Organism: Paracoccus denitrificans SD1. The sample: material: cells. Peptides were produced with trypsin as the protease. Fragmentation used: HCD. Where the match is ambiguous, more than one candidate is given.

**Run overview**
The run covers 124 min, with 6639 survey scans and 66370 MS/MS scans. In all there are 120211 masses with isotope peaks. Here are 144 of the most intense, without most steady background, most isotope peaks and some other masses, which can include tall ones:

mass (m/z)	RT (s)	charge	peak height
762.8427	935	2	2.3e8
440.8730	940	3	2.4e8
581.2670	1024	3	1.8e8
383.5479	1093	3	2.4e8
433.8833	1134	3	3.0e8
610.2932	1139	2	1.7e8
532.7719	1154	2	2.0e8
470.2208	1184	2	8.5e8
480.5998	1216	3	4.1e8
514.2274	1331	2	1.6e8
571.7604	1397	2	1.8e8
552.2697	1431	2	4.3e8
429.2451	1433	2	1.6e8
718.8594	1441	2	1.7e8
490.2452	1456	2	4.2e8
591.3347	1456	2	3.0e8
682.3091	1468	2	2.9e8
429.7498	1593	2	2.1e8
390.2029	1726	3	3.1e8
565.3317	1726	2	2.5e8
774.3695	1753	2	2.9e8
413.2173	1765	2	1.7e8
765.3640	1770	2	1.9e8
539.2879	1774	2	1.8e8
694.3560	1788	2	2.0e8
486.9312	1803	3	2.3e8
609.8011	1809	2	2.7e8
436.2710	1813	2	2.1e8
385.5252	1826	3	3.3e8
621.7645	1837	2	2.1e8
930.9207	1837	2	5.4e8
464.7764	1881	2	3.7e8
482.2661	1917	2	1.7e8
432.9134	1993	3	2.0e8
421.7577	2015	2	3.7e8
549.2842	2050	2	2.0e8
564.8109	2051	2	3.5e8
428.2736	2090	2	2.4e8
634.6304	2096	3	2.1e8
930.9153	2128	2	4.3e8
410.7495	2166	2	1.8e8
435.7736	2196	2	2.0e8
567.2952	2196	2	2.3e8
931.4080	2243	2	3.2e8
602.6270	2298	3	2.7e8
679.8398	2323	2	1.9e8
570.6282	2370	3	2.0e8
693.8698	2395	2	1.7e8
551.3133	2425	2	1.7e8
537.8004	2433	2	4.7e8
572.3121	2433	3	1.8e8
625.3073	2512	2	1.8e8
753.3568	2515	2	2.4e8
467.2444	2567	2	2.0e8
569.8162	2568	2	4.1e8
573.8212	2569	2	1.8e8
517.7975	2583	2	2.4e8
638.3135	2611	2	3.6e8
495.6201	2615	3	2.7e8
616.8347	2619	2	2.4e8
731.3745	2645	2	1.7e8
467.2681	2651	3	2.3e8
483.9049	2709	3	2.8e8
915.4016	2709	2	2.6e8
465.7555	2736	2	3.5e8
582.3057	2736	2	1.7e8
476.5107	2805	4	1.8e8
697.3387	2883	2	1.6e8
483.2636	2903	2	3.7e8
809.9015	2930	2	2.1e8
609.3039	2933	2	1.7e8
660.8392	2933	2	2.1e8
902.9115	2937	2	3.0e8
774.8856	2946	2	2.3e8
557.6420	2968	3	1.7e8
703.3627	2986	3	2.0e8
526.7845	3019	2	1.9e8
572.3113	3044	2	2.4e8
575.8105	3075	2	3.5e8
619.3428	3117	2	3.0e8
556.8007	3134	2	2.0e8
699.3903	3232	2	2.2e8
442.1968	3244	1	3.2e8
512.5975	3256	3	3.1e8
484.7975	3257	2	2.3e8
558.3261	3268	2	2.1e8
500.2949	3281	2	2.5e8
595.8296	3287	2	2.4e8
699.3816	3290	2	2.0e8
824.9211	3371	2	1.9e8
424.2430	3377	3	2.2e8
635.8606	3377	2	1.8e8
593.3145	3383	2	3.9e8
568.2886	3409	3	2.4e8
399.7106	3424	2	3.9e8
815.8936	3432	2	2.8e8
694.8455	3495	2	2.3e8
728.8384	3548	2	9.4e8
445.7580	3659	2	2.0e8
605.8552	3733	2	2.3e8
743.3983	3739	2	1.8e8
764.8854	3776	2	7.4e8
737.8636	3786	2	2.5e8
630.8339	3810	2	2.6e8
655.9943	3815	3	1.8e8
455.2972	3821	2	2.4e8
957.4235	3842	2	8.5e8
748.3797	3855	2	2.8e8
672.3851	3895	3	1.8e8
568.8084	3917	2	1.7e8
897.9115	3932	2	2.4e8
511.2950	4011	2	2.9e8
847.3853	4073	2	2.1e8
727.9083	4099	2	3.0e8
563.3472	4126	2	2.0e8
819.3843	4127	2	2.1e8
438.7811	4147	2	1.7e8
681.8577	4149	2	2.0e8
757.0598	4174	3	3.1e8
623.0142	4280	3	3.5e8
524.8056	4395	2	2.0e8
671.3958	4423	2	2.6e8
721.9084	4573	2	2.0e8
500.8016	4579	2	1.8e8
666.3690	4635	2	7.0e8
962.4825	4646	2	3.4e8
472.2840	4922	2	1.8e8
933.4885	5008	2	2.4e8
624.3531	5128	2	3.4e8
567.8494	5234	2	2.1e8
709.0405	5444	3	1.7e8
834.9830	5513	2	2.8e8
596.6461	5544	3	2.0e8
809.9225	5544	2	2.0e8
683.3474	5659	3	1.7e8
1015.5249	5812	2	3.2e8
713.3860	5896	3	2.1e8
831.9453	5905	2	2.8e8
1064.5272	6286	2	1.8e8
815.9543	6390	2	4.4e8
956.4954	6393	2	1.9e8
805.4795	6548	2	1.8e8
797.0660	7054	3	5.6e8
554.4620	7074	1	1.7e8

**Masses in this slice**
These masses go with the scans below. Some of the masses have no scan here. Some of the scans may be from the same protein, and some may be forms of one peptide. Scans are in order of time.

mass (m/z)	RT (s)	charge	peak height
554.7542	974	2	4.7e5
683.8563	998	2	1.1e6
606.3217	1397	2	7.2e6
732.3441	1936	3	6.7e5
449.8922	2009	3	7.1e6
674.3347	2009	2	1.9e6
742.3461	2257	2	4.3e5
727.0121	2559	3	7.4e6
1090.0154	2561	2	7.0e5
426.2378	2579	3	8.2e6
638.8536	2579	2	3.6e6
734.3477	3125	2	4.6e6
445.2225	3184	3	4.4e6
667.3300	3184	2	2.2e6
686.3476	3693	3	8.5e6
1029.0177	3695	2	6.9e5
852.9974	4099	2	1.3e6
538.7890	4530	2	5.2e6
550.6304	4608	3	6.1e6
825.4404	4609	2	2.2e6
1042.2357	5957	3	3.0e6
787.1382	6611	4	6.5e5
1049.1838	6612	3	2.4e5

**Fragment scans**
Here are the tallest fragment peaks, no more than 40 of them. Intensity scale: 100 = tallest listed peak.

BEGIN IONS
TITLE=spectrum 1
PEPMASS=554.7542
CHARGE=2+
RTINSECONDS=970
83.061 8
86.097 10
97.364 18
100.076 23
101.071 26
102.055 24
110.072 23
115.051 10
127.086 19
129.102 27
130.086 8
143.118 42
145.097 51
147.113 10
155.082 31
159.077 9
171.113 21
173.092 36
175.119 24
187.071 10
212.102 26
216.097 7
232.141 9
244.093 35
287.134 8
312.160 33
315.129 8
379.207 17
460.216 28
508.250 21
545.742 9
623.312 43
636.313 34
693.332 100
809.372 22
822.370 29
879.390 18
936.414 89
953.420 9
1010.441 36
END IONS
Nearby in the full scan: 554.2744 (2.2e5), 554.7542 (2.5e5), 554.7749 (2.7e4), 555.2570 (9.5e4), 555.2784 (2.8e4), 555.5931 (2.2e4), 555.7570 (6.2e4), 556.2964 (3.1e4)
Fragment ions:
y_1 +R 175.12
y_2 +G 232.14
y_3 +F 379.21
y_4 +E 508.25
y_6 +GA 636.31
y_7 +G 693.33
y_8 +E 822.37
y_9 +G 879.39
y_10 +G 936.41
b_2 +AT 173.09
b_4 +GG 287.13
b_2-H2O 155.08
b_3-H2O 212.10
a_2 145.10
prec-H2O++ 545.74
int GG 115.05
int TG 159.08
int GE 187.07
int TGG 216.10
int GGE 244.09
int EGGA 315.13
immonium E 102.06
Candidate: ATGGEGGAEFGR (0.99)

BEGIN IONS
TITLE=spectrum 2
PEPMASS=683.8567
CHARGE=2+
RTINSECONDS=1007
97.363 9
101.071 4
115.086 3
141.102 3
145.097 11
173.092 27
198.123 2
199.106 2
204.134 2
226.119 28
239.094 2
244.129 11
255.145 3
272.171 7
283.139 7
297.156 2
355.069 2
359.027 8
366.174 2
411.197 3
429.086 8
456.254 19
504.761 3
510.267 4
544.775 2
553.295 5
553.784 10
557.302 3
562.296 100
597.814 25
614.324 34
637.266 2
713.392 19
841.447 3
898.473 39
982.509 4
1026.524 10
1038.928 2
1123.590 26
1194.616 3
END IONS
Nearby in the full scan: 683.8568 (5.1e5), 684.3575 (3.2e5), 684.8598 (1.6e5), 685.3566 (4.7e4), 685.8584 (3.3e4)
Fragment ions:
y_2 +PR 272.17
y_4 +PS 456.25
y_5 +T 557.30
y_6 +G 614.32
y_7 +V 713.39
y_8 +Q 841.45
y_9 +G 898.47
y_10 +Q 1026.52
y_11 +P 1123.59
y_11++ 562.30
y_12 +A 1194.62
y_12++ 597.81
b_2 +TA 173.09
b_3 +A 244.13
y_2-NH3 255.15
y_10-H2O++ 504.76
y_11-H2O++ 553.30
y_11-NH3++ 553.78
b_3-H2O 226.12
a_2 145.10
int TP 199.11
int PQG 283.14
int APQ 297.16
int PQGQ 411.20
int PQGQV 510.27
immonium Q 101.07
Candidate: TAAPQGQVGTPSPR (0.99)

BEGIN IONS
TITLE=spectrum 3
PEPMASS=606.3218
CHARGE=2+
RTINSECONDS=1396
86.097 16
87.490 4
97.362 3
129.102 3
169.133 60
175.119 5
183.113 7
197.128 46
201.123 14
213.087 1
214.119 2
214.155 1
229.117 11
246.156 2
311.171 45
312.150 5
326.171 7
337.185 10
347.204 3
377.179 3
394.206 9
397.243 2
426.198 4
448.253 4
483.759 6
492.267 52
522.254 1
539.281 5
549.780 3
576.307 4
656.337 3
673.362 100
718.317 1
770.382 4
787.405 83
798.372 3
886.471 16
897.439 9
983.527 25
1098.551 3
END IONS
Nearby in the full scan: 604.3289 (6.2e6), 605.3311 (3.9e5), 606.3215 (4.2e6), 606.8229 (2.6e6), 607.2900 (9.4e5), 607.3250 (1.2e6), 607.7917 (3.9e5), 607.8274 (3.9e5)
Fragment ions:
y_1 +R 175.12
y_2 +A 246.16
y_3 +T 347.20
y_4 +T 448.25
y_5 +Q 576.31
y_6 +P 673.36
y_6++ 337.19
y_7 +N 787.41
y_7++ 394.21
y_8 +V 886.47
y_9 +P 983.53
y_9++ 492.27
y_10 +D 1098.55
y_10++ 549.78
b_2 +LD 229.12
b_3 +P 326.17
b_5 +VN 539.28
y_6-NH3 656.34
y_7-NH3 770.38
y_9-NH3++ 483.76
b_5-NH3 522.25
a_2 201.12
int PV-CO 169.13
int PV 197.13
int DP 213.09
int VN 214.12
int PVN 311.17
int DPVN 426.20
immonium L/I 86.10
Candidate: LDPVNPQTTAR (0.99)

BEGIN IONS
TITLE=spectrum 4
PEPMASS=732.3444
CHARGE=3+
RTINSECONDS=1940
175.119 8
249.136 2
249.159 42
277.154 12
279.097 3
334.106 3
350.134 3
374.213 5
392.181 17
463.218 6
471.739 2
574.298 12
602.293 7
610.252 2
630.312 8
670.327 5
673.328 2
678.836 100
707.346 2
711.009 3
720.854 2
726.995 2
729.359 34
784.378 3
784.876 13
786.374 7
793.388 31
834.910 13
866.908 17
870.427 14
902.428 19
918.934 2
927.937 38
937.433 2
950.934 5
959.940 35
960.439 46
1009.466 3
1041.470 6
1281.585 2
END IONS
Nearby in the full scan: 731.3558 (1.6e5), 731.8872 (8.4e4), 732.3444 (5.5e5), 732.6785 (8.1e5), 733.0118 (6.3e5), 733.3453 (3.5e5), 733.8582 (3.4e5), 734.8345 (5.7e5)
Fragment ions:
y_1 +R 175.12
y_4 +GAA 374.21
y_6 +AE 574.30
y_8 +PD 786.37
y_9++ +R 471.74
y_12++ +GPY 630.31
y_13++ +P 678.84
y_14++ +T 729.36
y_15++ +Q 793.39
y_16++ +M(+15.99) 866.91
y_17++ +A 902.43
y_18++ +D 959.94
y_19++ +Y 1041.47
b_2 +LY 277.15
b_3 +D 392.18
b_4 +A 463.22
b_5 +M(+15.99) 610.25
y_13-NH3++ 670.33
y_15-H2O++ 784.38
y_15-NH3++ 784.88
y_16-CH4SO++ 834.91
y_17-CH4SO++ 870.43
y_18-CH4SO++ 927.94
y_18-H2O++ 950.93
y_19-CH4SO++ 1009.47
a_2 249.16
prec-CH4SO+++ 711.01
int YD 279.10
int DAM(+15.99) 334.11
int YDA 350.13
y_18++ M+1 960.44
Candidate: LYDAM(+15.99)QTPGPYRPDAEGAAR (0.99)

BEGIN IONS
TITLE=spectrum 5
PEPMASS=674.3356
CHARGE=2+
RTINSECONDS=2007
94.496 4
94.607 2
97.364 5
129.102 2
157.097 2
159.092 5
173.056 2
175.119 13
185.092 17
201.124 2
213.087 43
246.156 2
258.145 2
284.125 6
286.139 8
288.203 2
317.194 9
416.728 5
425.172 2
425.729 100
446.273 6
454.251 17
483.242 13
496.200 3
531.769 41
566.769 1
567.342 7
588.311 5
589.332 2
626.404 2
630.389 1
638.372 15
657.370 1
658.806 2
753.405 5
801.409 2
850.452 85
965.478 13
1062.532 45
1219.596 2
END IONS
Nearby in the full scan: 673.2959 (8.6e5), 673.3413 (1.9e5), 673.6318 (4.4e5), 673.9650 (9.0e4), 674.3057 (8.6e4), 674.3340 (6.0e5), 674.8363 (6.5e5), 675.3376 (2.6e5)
Fragment ions:
y_1 +R 175.12
y_2 +A 246.16
y_3 +A 317.19
y_4 +H 454.25
y_6 +AI 638.37
y_7 +D 753.41
y_8 +P 850.45
y_8++ 425.73
y_9 +D 965.48
y_9++ 483.24
y_10 +P 1062.53
y_10++ 531.77
y_11++ +I 588.31
b_2 +GD 173.06
b_3 +I 286.14
y_8-H2O++ 416.73
a_3 258.15
int PD-CO 185.09
int PD 213.09
int PDA 284.13
int PDPDA 496.20
Candidate: GDIPDPDAIHAAR (0.99)

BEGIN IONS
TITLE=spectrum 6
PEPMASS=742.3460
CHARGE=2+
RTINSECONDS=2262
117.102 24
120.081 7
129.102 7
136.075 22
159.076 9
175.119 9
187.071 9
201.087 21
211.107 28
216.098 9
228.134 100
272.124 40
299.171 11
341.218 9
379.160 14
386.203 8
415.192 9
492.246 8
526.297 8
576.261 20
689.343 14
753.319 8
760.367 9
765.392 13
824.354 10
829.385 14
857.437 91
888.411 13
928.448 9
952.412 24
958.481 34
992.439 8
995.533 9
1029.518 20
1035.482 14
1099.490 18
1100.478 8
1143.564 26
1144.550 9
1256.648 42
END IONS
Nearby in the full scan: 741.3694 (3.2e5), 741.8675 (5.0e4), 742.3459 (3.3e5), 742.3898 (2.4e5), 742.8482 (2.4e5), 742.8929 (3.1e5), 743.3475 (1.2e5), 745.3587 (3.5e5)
Fragment ions:
y_1 +R 175.12
y_6 753.32
y_7 +A 824.35
y_9 +GA 952.41
y_10 +F 1099.49
b_2 +AE 201.09
b_3 +A 272.12
y_9-CH4SO 888.41
y_10-CH4SO 1035.48
immonium F 120.08
Candidate: AEALFGAASNM(+15.99)TER (0.99)
Further peaks fit a co-eluting peptide: VQLNATPALGDEQK, charge 2, m/z 742.39; its peaks: b_2 228.13, b_3 341.22, b_5 526.30, y_5 576.26, y_6 689.34, y_8 857.44, y_9 958.48, y_10 1029.52, y_11 1143.56, y_12 1256.65

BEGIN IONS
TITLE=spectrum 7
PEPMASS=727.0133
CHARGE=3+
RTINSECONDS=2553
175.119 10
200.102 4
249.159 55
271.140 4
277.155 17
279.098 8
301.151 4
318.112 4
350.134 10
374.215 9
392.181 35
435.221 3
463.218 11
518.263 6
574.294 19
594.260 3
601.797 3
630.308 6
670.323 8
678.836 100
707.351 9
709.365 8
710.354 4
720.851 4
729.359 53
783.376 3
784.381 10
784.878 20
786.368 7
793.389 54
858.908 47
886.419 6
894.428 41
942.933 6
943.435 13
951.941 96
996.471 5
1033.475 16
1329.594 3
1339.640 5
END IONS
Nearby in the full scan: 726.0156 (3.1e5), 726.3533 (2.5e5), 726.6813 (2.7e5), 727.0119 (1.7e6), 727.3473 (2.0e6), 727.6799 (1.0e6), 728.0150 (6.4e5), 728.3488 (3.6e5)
Relative to scan 4, this peptide measures about 15.99 Da lighter. Shared peaks include that scan's y_1, y_4, y_6, y_8, y_12++, y_13++, y_14++ and y_15++. Shifted by that mass, divided by the ion's charge: that scan's b_5 to 594.26, y_16++ to 858.91, y_17++ to 894.43, y_18++ to 951.94, y_19++ to 1033.48.
Fragment ions:
y_1 +R 175.12
y_4 +GAA 374.22
y_6 +AE 574.29
y_8 +PD 786.37
y_11++ +PYR 601.80
y_12++ +G 630.31
y_13++ +P 678.84
y_14++ +T 729.36
y_15++ +Q 793.39
y_16++ +M 858.91
y_17++ +A 894.43
y_18++ +D 951.94
y_19++ +Y 1033.48
b_2 +LY 277.16
b_3 +D 392.18
b_4 +A 463.22
b_5 +M 594.26
y_13-NH3 1339.64
y_13-NH3++ 670.32
y_14-NH3++ 720.85
y_15-H2O++ 784.38
y_15-NH3++ 784.88
y_18-H2O++ 942.93
y_18-NH3++ 943.44
a_2 249.16
a_4 435.22
int GAA 200.10
int YD 279.10
int DAM 318.11
int YDA 350.13
Candidate: LYDAMQTPGPYRPDAEGAAR (0.99)

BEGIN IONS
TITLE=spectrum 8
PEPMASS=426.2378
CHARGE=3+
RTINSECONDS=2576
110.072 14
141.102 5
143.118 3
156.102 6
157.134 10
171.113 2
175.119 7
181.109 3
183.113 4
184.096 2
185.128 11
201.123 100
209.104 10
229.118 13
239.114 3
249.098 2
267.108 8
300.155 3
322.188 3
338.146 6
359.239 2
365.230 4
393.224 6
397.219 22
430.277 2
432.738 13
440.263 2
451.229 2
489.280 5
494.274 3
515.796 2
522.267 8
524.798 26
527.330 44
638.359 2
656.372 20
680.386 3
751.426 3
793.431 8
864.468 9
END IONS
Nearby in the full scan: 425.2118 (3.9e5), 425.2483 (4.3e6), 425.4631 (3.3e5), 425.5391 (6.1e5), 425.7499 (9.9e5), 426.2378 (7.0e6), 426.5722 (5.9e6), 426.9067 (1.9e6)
Fragment ions:
y_1 +R 175.12
y_3 +LA 359.24
y_4 +A 430.28
y_5 +P 527.33
y_6 +E 656.37
y_7 +H 793.43
y_7++ 397.22
y_8 +A 864.47
y_8++ 432.74
y_9++ +L 489.28
y_10++ +A 524.80
b_2 +DI 229.12
b_3 +A 300.16
y_6-H2O 638.36
y_10-H2O++ 515.80
a_2 201.12
int IA-CO 157.13
int AH-CO 181.11
int IA 185.13
int AH 209.10
int HE-CO 239.11
int HE-H2O 249.10
int HE 267.11
int LAH 322.19
int AHE 338.15
int ALAH 393.22
int LAHE 451.23
immonium H 110.07
Candidate: DIALAHEPALAR (0.99)

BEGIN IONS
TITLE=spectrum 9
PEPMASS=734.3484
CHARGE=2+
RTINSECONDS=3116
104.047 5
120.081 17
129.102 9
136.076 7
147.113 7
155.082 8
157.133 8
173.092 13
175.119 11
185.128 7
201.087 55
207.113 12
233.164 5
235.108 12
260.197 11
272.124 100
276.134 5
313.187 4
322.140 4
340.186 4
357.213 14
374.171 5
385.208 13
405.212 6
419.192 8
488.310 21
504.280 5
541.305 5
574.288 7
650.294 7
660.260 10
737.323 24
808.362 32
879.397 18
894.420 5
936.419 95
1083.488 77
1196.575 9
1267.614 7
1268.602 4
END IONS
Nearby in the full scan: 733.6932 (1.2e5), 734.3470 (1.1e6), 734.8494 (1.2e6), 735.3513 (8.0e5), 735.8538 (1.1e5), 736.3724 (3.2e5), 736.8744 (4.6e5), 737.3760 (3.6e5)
Against scan 6, this peptide measures about 16.00 Da lighter. Shared peaks include that scan's b_2, b_3 and y_1. Moved by the same mass: that scan's y_6 to 737.32, y_7 to 808.36, y_9 to 936.42, y_10 to 1083.49.
Fragment ions:
y_1 +R 175.12
y_3 +TE 405.21
y_5 +NM 650.29
y_6 +S 737.32
y_7 +A 808.36
y_8 +A 879.40
y_9 +G 936.42
y_10 +F 1083.49
y_11 +L 1196.58
y_12 +A 1267.61
b_2 +AE 201.09
b_3 +A 272.12
b_4 +L 385.21
a_2 173.09
a_4 357.21
int AL-CO 157.13
int AL 185.13
int FGA 276.13
immonium F 120.08
Candidate: AEALFGAASNMTER (0.99)

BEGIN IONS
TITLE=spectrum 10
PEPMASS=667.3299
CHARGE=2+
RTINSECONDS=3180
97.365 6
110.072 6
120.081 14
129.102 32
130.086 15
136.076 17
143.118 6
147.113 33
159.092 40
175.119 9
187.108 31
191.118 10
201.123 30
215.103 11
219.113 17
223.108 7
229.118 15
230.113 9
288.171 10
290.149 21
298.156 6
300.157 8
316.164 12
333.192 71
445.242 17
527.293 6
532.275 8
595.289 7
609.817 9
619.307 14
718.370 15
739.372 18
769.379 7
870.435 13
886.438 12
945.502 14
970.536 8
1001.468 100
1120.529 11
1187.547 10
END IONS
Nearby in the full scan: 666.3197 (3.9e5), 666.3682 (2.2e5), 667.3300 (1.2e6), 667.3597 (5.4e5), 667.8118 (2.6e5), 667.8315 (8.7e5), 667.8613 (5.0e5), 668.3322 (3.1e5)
Fragment ions:
y_1 +K 147.11
y_2 +W 333.19
y_4 +FD 595.29
y_10++ 609.82
b_2 +DL 229.12
b_3 +A 300.16
b_5 +AR 527.29
b_7 +PD 739.37
b_8 +F 886.44
b_9 +D 1001.47
b_10 +W 1187.55
y_1-H2O 129.10
y_1-NH3 130.09
y_2-NH3 316.16
a_2 201.12
immonium F 120.08
immonium W 159.09
Candidate: DLAARPDFDWK (0.99)

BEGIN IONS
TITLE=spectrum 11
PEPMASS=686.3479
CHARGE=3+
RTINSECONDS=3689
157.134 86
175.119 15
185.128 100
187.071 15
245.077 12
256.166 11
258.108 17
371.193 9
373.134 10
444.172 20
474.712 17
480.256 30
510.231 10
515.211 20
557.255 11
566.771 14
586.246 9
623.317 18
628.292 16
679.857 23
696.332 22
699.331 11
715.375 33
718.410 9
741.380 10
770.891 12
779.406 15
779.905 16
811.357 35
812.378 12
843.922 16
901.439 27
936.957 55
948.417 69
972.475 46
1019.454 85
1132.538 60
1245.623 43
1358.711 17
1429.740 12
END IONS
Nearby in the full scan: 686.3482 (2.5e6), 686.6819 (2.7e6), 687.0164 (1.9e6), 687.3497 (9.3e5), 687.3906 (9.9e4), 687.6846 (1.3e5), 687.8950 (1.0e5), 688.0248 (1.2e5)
Fragment ions:
y_1 +R 175.12
y_4 +AYA 480.26
y_6 +TD 696.33
y_7 +D 811.36
y_8 +H 948.42
y_8++ 474.71
y_9 +A 1019.45
y_9++ 510.23
y_10 +L 1132.54
y_10++ 566.77
y_11 +L 1245.62
y_11++ 623.32
y_12 +L 1358.71
y_12++ 679.86
y_13 +A 1429.74
y_13++ 715.38
y_14++ +Q 779.41
y_15++ +E 843.92
y_16++ +D 901.44
y_17++ +A 936.96
y_18++ +A 972.48
b_2 +IA 185.13
b_3 +A 256.17
b_4 +D 371.19
b_6 +EQ 628.29
b_7 +A 699.33
y_14-NH3++ 770.89
a_2 157.13
int AD 187.07
int DE 245.08
int EQ 258.11
int DEQ 373.13
int ADEQ 444.17
y_14++ M+1 779.91
Candidate: IAADEQALLLAHDTDAYAR (0.99)

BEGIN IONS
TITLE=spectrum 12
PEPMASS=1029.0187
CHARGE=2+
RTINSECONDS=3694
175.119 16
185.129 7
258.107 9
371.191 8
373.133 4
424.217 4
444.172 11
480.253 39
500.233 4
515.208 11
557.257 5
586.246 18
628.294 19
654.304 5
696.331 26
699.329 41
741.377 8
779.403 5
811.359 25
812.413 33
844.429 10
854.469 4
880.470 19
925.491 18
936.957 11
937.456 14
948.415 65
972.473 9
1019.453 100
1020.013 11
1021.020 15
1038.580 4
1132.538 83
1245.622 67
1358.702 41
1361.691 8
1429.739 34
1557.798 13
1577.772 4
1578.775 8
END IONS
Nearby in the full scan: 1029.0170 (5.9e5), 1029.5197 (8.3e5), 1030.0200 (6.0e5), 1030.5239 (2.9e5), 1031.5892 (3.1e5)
Same neutral mass as scan 11, at another charge and at about the same time. The peaks in common include scan 11's y_9, y_10, y_11, y_12, y_13, y_14++, y_17++ and y_18++.
Fragment ions:
y_1 +R 175.12
y_4 +AYA 480.25
y_6 +TD 696.33
y_7 +D 811.36
y_8 +H 948.42
y_9 +A 1019.45
y_10 +L 1132.54
y_11 +L 1245.62
y_12 +L 1358.70
y_13 +A 1429.74
y_14 +Q 1557.80
y_14++ 779.40
y_17++ +ADE 936.96
y_18++ +A 972.47
b_2 +IA 185.13
b_4 +AD 371.19
b_5 +E 500.23
b_6 +Q 628.29
b_7 +A 699.33
b_8 +L 812.41
b_9 +L 925.49
b_10 +L 1038.58
b_13 +AHD 1361.69
b_15 +TD 1577.77
prec-H2O++ 1020.01
int EQ 258.11
int DEQ 373.13
int ADEQ 444.17
y_17++ M+1 937.46
Candidate: IAADEQALLLAHDTDAYAR (0.99)

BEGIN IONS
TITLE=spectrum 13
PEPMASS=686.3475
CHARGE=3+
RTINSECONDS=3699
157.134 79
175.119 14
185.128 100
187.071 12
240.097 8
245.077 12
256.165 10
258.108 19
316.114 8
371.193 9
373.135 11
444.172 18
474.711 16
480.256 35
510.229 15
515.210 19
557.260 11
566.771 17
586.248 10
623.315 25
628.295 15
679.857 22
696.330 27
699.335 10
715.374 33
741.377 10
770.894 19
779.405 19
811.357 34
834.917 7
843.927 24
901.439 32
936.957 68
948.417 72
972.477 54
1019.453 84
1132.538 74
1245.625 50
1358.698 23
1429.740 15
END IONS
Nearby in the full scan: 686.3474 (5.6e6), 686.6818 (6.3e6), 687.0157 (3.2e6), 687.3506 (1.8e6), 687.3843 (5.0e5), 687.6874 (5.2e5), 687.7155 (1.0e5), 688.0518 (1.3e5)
The same precursor as scan 11 and at about the same time. Recurring here: scan 11's y_12++, y_13, y_13++, y_14++, y_15++, y_16++, y_17++ and y_18++.
Fragment ions:
y_1 +R 175.12
y_4 +AYA 480.26
y_6 +TD 696.33
y_7 +D 811.36
y_8 +H 948.42
y_8++ 474.71
y_9 +A 1019.45
y_9++ 510.23
y_10 +L 1132.54
y_10++ 566.77
y_11 +L 1245.63
y_11++ 623.32
y_12 +L 1358.70
y_12++ 679.86
y_13 +A 1429.74
y_13++ 715.37
y_14++ +Q 779.41
y_15++ +E 843.93
y_16++ +D 901.44
y_17++ +A 936.96
y_18++ +A 972.48
b_2 +IA 185.13
b_3 +A 256.17
b_4 +D 371.19
b_6 +EQ 628.30
b_7 +A 699.34
y_14-NH3++ 770.89
y_15-H2O++ 834.92
a_2 157.13
int AD 187.07
int EQ-H2O 240.10
int DE 245.08
int EQ 258.11
int ADE 316.11
int DEQ 373.14
int ADEQ 444.17
Candidate: IAADEQALLLAHDTDAYAR (0.99)

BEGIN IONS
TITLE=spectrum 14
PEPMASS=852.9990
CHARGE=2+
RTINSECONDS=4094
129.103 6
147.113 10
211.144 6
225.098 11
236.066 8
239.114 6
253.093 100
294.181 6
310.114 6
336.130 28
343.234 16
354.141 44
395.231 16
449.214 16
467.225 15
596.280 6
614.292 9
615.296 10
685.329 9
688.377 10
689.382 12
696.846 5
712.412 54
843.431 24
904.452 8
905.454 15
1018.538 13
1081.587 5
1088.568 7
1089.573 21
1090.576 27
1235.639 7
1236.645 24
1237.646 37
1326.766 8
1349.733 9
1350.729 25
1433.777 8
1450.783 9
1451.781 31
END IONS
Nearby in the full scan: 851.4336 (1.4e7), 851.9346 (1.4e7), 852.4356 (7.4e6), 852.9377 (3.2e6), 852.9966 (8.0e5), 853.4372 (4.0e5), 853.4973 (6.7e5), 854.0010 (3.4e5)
Fragment ions:
y_1 +K 147.11
y_3 +PV 343.23
y_13 1326.77
y_14++ +P 712.41
b_2 +LP 211.14
y_1-H2O 129.10
Candidate: LPAPPSGQTTSLVLPVK (0.90)
Further peaks fit a co-eluting peptide: DHTLFALTDGHVTFK, charge 2, m/z 851.43; its peaks: b_2 253.09, y_2 294.18, b_3 354.14, y_3 395.23, b_4 467.23, b_5 614.29, b_6 685.33, y_6 688.38, y_8 904.45, y_10 1088.57, y_11 1235.64

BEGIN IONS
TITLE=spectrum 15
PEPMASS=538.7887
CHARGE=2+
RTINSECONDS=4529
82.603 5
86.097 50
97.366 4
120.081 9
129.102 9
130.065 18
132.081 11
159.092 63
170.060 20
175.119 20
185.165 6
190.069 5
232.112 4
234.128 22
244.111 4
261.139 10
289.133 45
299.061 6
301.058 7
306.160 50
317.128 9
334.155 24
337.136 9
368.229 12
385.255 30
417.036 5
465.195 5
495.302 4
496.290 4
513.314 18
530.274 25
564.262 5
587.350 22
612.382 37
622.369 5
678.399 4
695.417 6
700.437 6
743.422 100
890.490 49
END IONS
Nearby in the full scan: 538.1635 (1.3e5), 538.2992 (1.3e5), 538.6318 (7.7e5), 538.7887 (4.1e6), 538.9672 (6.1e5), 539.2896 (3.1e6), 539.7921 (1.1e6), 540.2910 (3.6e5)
Fragment ions:
y_1 +R 175.12
y_3 +PL 385.26
y_4 +Q 513.31
y_5 +V 612.38
y_6 +M 743.42
y_7 +F 890.49
b_2 +WF 334.16
b_3 +M 465.20
b_4 +V 564.26
y_3-NH3 368.23
y_4-H2O 495.30
y_4-NH3 496.29
a_2 306.16
prec-NH3++ 530.27
immonium L/I 86.10
immonium F 120.08
immonium W 159.09
Candidate: WFMVQPLR (0.99)

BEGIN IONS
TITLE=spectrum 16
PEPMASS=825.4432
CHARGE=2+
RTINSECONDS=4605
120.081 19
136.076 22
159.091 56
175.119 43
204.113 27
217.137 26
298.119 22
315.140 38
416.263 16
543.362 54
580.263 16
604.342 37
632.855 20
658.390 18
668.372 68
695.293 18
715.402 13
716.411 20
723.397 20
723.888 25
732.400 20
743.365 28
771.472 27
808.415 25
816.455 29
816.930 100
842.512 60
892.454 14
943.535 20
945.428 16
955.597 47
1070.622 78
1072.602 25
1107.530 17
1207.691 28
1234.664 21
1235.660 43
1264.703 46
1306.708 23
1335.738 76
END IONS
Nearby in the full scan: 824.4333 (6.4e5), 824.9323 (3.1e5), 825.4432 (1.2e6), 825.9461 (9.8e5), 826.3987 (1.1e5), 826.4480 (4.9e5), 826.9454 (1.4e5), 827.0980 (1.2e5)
Fragment ions:
y_1 +R 175.12
y_5 543.36
y_6 +D 658.39
y_7 +L 771.47
y_8 +A 842.51
y_9 +L 955.60
y_10 +D 1070.62
y_11 +H 1207.69
y_11++ 604.34
y_12 +G 1264.70
y_12++ 632.86
y_13 +A 1335.74
y_13++ 668.37
y_14++ +Q 732.40
b_5 580.26
b_6 +D 695.29
b_10 1107.53
y_14-H2O++ 723.40
y_14-NH3++ 723.89
b_2-NH3 298.12
prec-NH3++ 816.93
immonium W 159.09
Candidate: WQAGHDLALDALIAR (0.99)

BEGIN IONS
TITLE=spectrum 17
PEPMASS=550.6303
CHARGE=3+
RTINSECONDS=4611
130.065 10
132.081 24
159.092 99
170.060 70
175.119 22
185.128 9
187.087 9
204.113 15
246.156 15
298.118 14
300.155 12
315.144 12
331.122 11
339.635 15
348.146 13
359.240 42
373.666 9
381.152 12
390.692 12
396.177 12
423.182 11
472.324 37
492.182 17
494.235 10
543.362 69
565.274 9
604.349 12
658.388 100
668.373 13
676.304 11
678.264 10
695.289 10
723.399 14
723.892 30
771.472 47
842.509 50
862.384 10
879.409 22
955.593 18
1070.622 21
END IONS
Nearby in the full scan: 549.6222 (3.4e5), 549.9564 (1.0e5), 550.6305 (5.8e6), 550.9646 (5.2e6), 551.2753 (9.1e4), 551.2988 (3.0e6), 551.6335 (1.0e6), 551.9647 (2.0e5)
The same neutral mass as scan 16, at another charge and at about the same time. Shared peaks include that scan's y_5, y_6, y_7, y_8, y_9, y_10, y_11++ and y_13++.
Fragment ions:
y_1 +R 175.12
y_2 +A 246.16
y_3 +I 359.24
y_4 +L 472.32
y_5 +A 543.36
y_6 +D 658.39
y_7 +L 771.47
y_8 +A 842.51
y_9 +L 955.59
y_10 +D 1070.62
y_11++ +H 604.35
y_13++ +AG 668.37
b_2 +WQ 315.14
b_6 695.29
b_6++ 348.15
b_8 +LA 879.41
y_14-H2O++ 723.40
y_14-NH3++ 723.89
b_2-NH3 298.12
b_6-NH3 678.26
b_6-NH3++ 339.64
b_7-NH3++ 396.18
b_8-NH3 862.38
int LA 185.13
int DLA 300.16
int AGHD 381.15
immonium W 159.09
Candidate: WQAGHDLALDALIAR (0.99)

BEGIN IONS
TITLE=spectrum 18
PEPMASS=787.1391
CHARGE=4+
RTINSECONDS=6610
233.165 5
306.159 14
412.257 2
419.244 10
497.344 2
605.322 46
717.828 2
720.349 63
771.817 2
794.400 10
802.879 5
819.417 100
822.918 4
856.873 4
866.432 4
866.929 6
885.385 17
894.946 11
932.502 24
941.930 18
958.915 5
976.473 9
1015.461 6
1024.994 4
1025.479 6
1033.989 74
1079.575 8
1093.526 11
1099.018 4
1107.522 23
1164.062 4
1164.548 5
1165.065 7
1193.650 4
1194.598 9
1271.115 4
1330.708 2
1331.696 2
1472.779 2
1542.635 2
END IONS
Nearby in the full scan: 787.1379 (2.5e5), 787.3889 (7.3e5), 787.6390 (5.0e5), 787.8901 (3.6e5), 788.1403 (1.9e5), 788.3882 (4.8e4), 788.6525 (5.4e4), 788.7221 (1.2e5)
Fragment ions:
y_2 +MR 306.16
y_3 +L 419.24
y_4 +W 605.32
y_5 +D 720.35
y_6 +V 819.42
y_7 +I 932.50
y_8 +F 1079.58
y_9 +D 1194.60
b_5 412.26
b_13 1193.65
b_14 +H 1330.71
b_16 +AA 1472.78
b_17++ +D 794.40
b_18++ +G 822.92
b_19++ +S 866.43
b_20++ +G 894.95
b_21++ +Y 976.47
b_22++ +D 1033.99
b_23++ +F 1107.52
b_24++ +I 1164.06
b_26++ +VD 1271.12
b_22-H2O++ 1024.99
b_22-NH3++ 1025.48
b_23-NH3++ 1099.02
b_19++ M+1 866.93
Candidate: ALIGGLGANHAAFHAADGSGYDFIVDWLMR (0.99)

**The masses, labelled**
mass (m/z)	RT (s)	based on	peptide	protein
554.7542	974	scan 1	ATGGEGGAEFGR	Aminopeptidase N (A1B9C5)
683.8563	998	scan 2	TAAPQGQVGTPSPR	TonB family protein (A1AZZ3)
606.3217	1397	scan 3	LDPVNPQTTAR	Aminopeptidase N (A1B9C5)
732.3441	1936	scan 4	LYDAM(+15.99)QTPGPYRPDAEGAAR	Aminopeptidase N (A1B9C5)
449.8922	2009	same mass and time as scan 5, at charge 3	GDIPDPDAIHAAR	Aminopeptidase N (A1B9C5)
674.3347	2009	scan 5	GDIPDPDAIHAAR	Aminopeptidase N (A1B9C5)
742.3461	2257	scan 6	AEALFGAASNM(+15.99)TER	Aminopeptidase N (A1B9C5)
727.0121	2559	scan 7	LYDAMQTPGPYRPDAEGAAR	Aminopeptidase N (A1B9C5)
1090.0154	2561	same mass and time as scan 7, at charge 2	LYDAMQTPGPYRPDAEGAAR	Aminopeptidase N (A1B9C5)
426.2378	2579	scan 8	DIALAHEPALAR	Aminopeptidase N (A1B9C5)
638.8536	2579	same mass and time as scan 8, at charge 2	DIALAHEPALAR	Aminopeptidase N (A1B9C5)
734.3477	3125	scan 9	AEALFGAASNMTER	Aminopeptidase N (A1B9C5)
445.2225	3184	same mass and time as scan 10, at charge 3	DLAARPDFDWK	Aminopeptidase N (A1B9C5)
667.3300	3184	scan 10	DLAARPDFDWK	Aminopeptidase N (A1B9C5)
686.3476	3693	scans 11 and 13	IAADEQALLLAHDTDAYAR	Aminopeptidase N (A1B9C5)
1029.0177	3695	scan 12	IAADEQALLLAHDTDAYAR	Aminopeptidase N (A1B9C5)
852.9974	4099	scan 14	LPAPPSGQTTSLVLPVK	TonB family protein (A1AZZ3)
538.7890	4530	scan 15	WFMVQPLR	Aminopeptidase N (A1B9C5)
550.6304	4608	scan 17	WQAGHDLALDALIAR	Aminopeptidase N (A1B9C5)
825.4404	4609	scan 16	WQAGHDLALDALIAR	Aminopeptidase N (A1B9C5)
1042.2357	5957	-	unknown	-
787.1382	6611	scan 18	ALIGGLGANHAAFHAADGSGYDFIVDWLMR	Aminopeptidase N (A1B9C5)
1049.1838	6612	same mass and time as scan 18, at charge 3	ALIGGLGANHAAFHAADGSGYDFIVDWLMR	Aminopeptidase N (A1B9C5)

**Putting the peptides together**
- Scans 1, 3, 4, 5, 6, 7, 8, 9, 10, 11, 12, 13, 15, 16, 17 and 18: 11 peptides of Aminopeptidase N (Pden_4053, A1B9C5). These scans cover residues 526-571, 607-619, 625-656, 676-689, 723-730, 742-752 and 759-799 of its 847 residues.
- Scans 2 and 14: 2 peptides of TonB family protein (Pden_0725, A1AZZ3). These scans cover residues 178-191 and 262-278 of its 282 residues.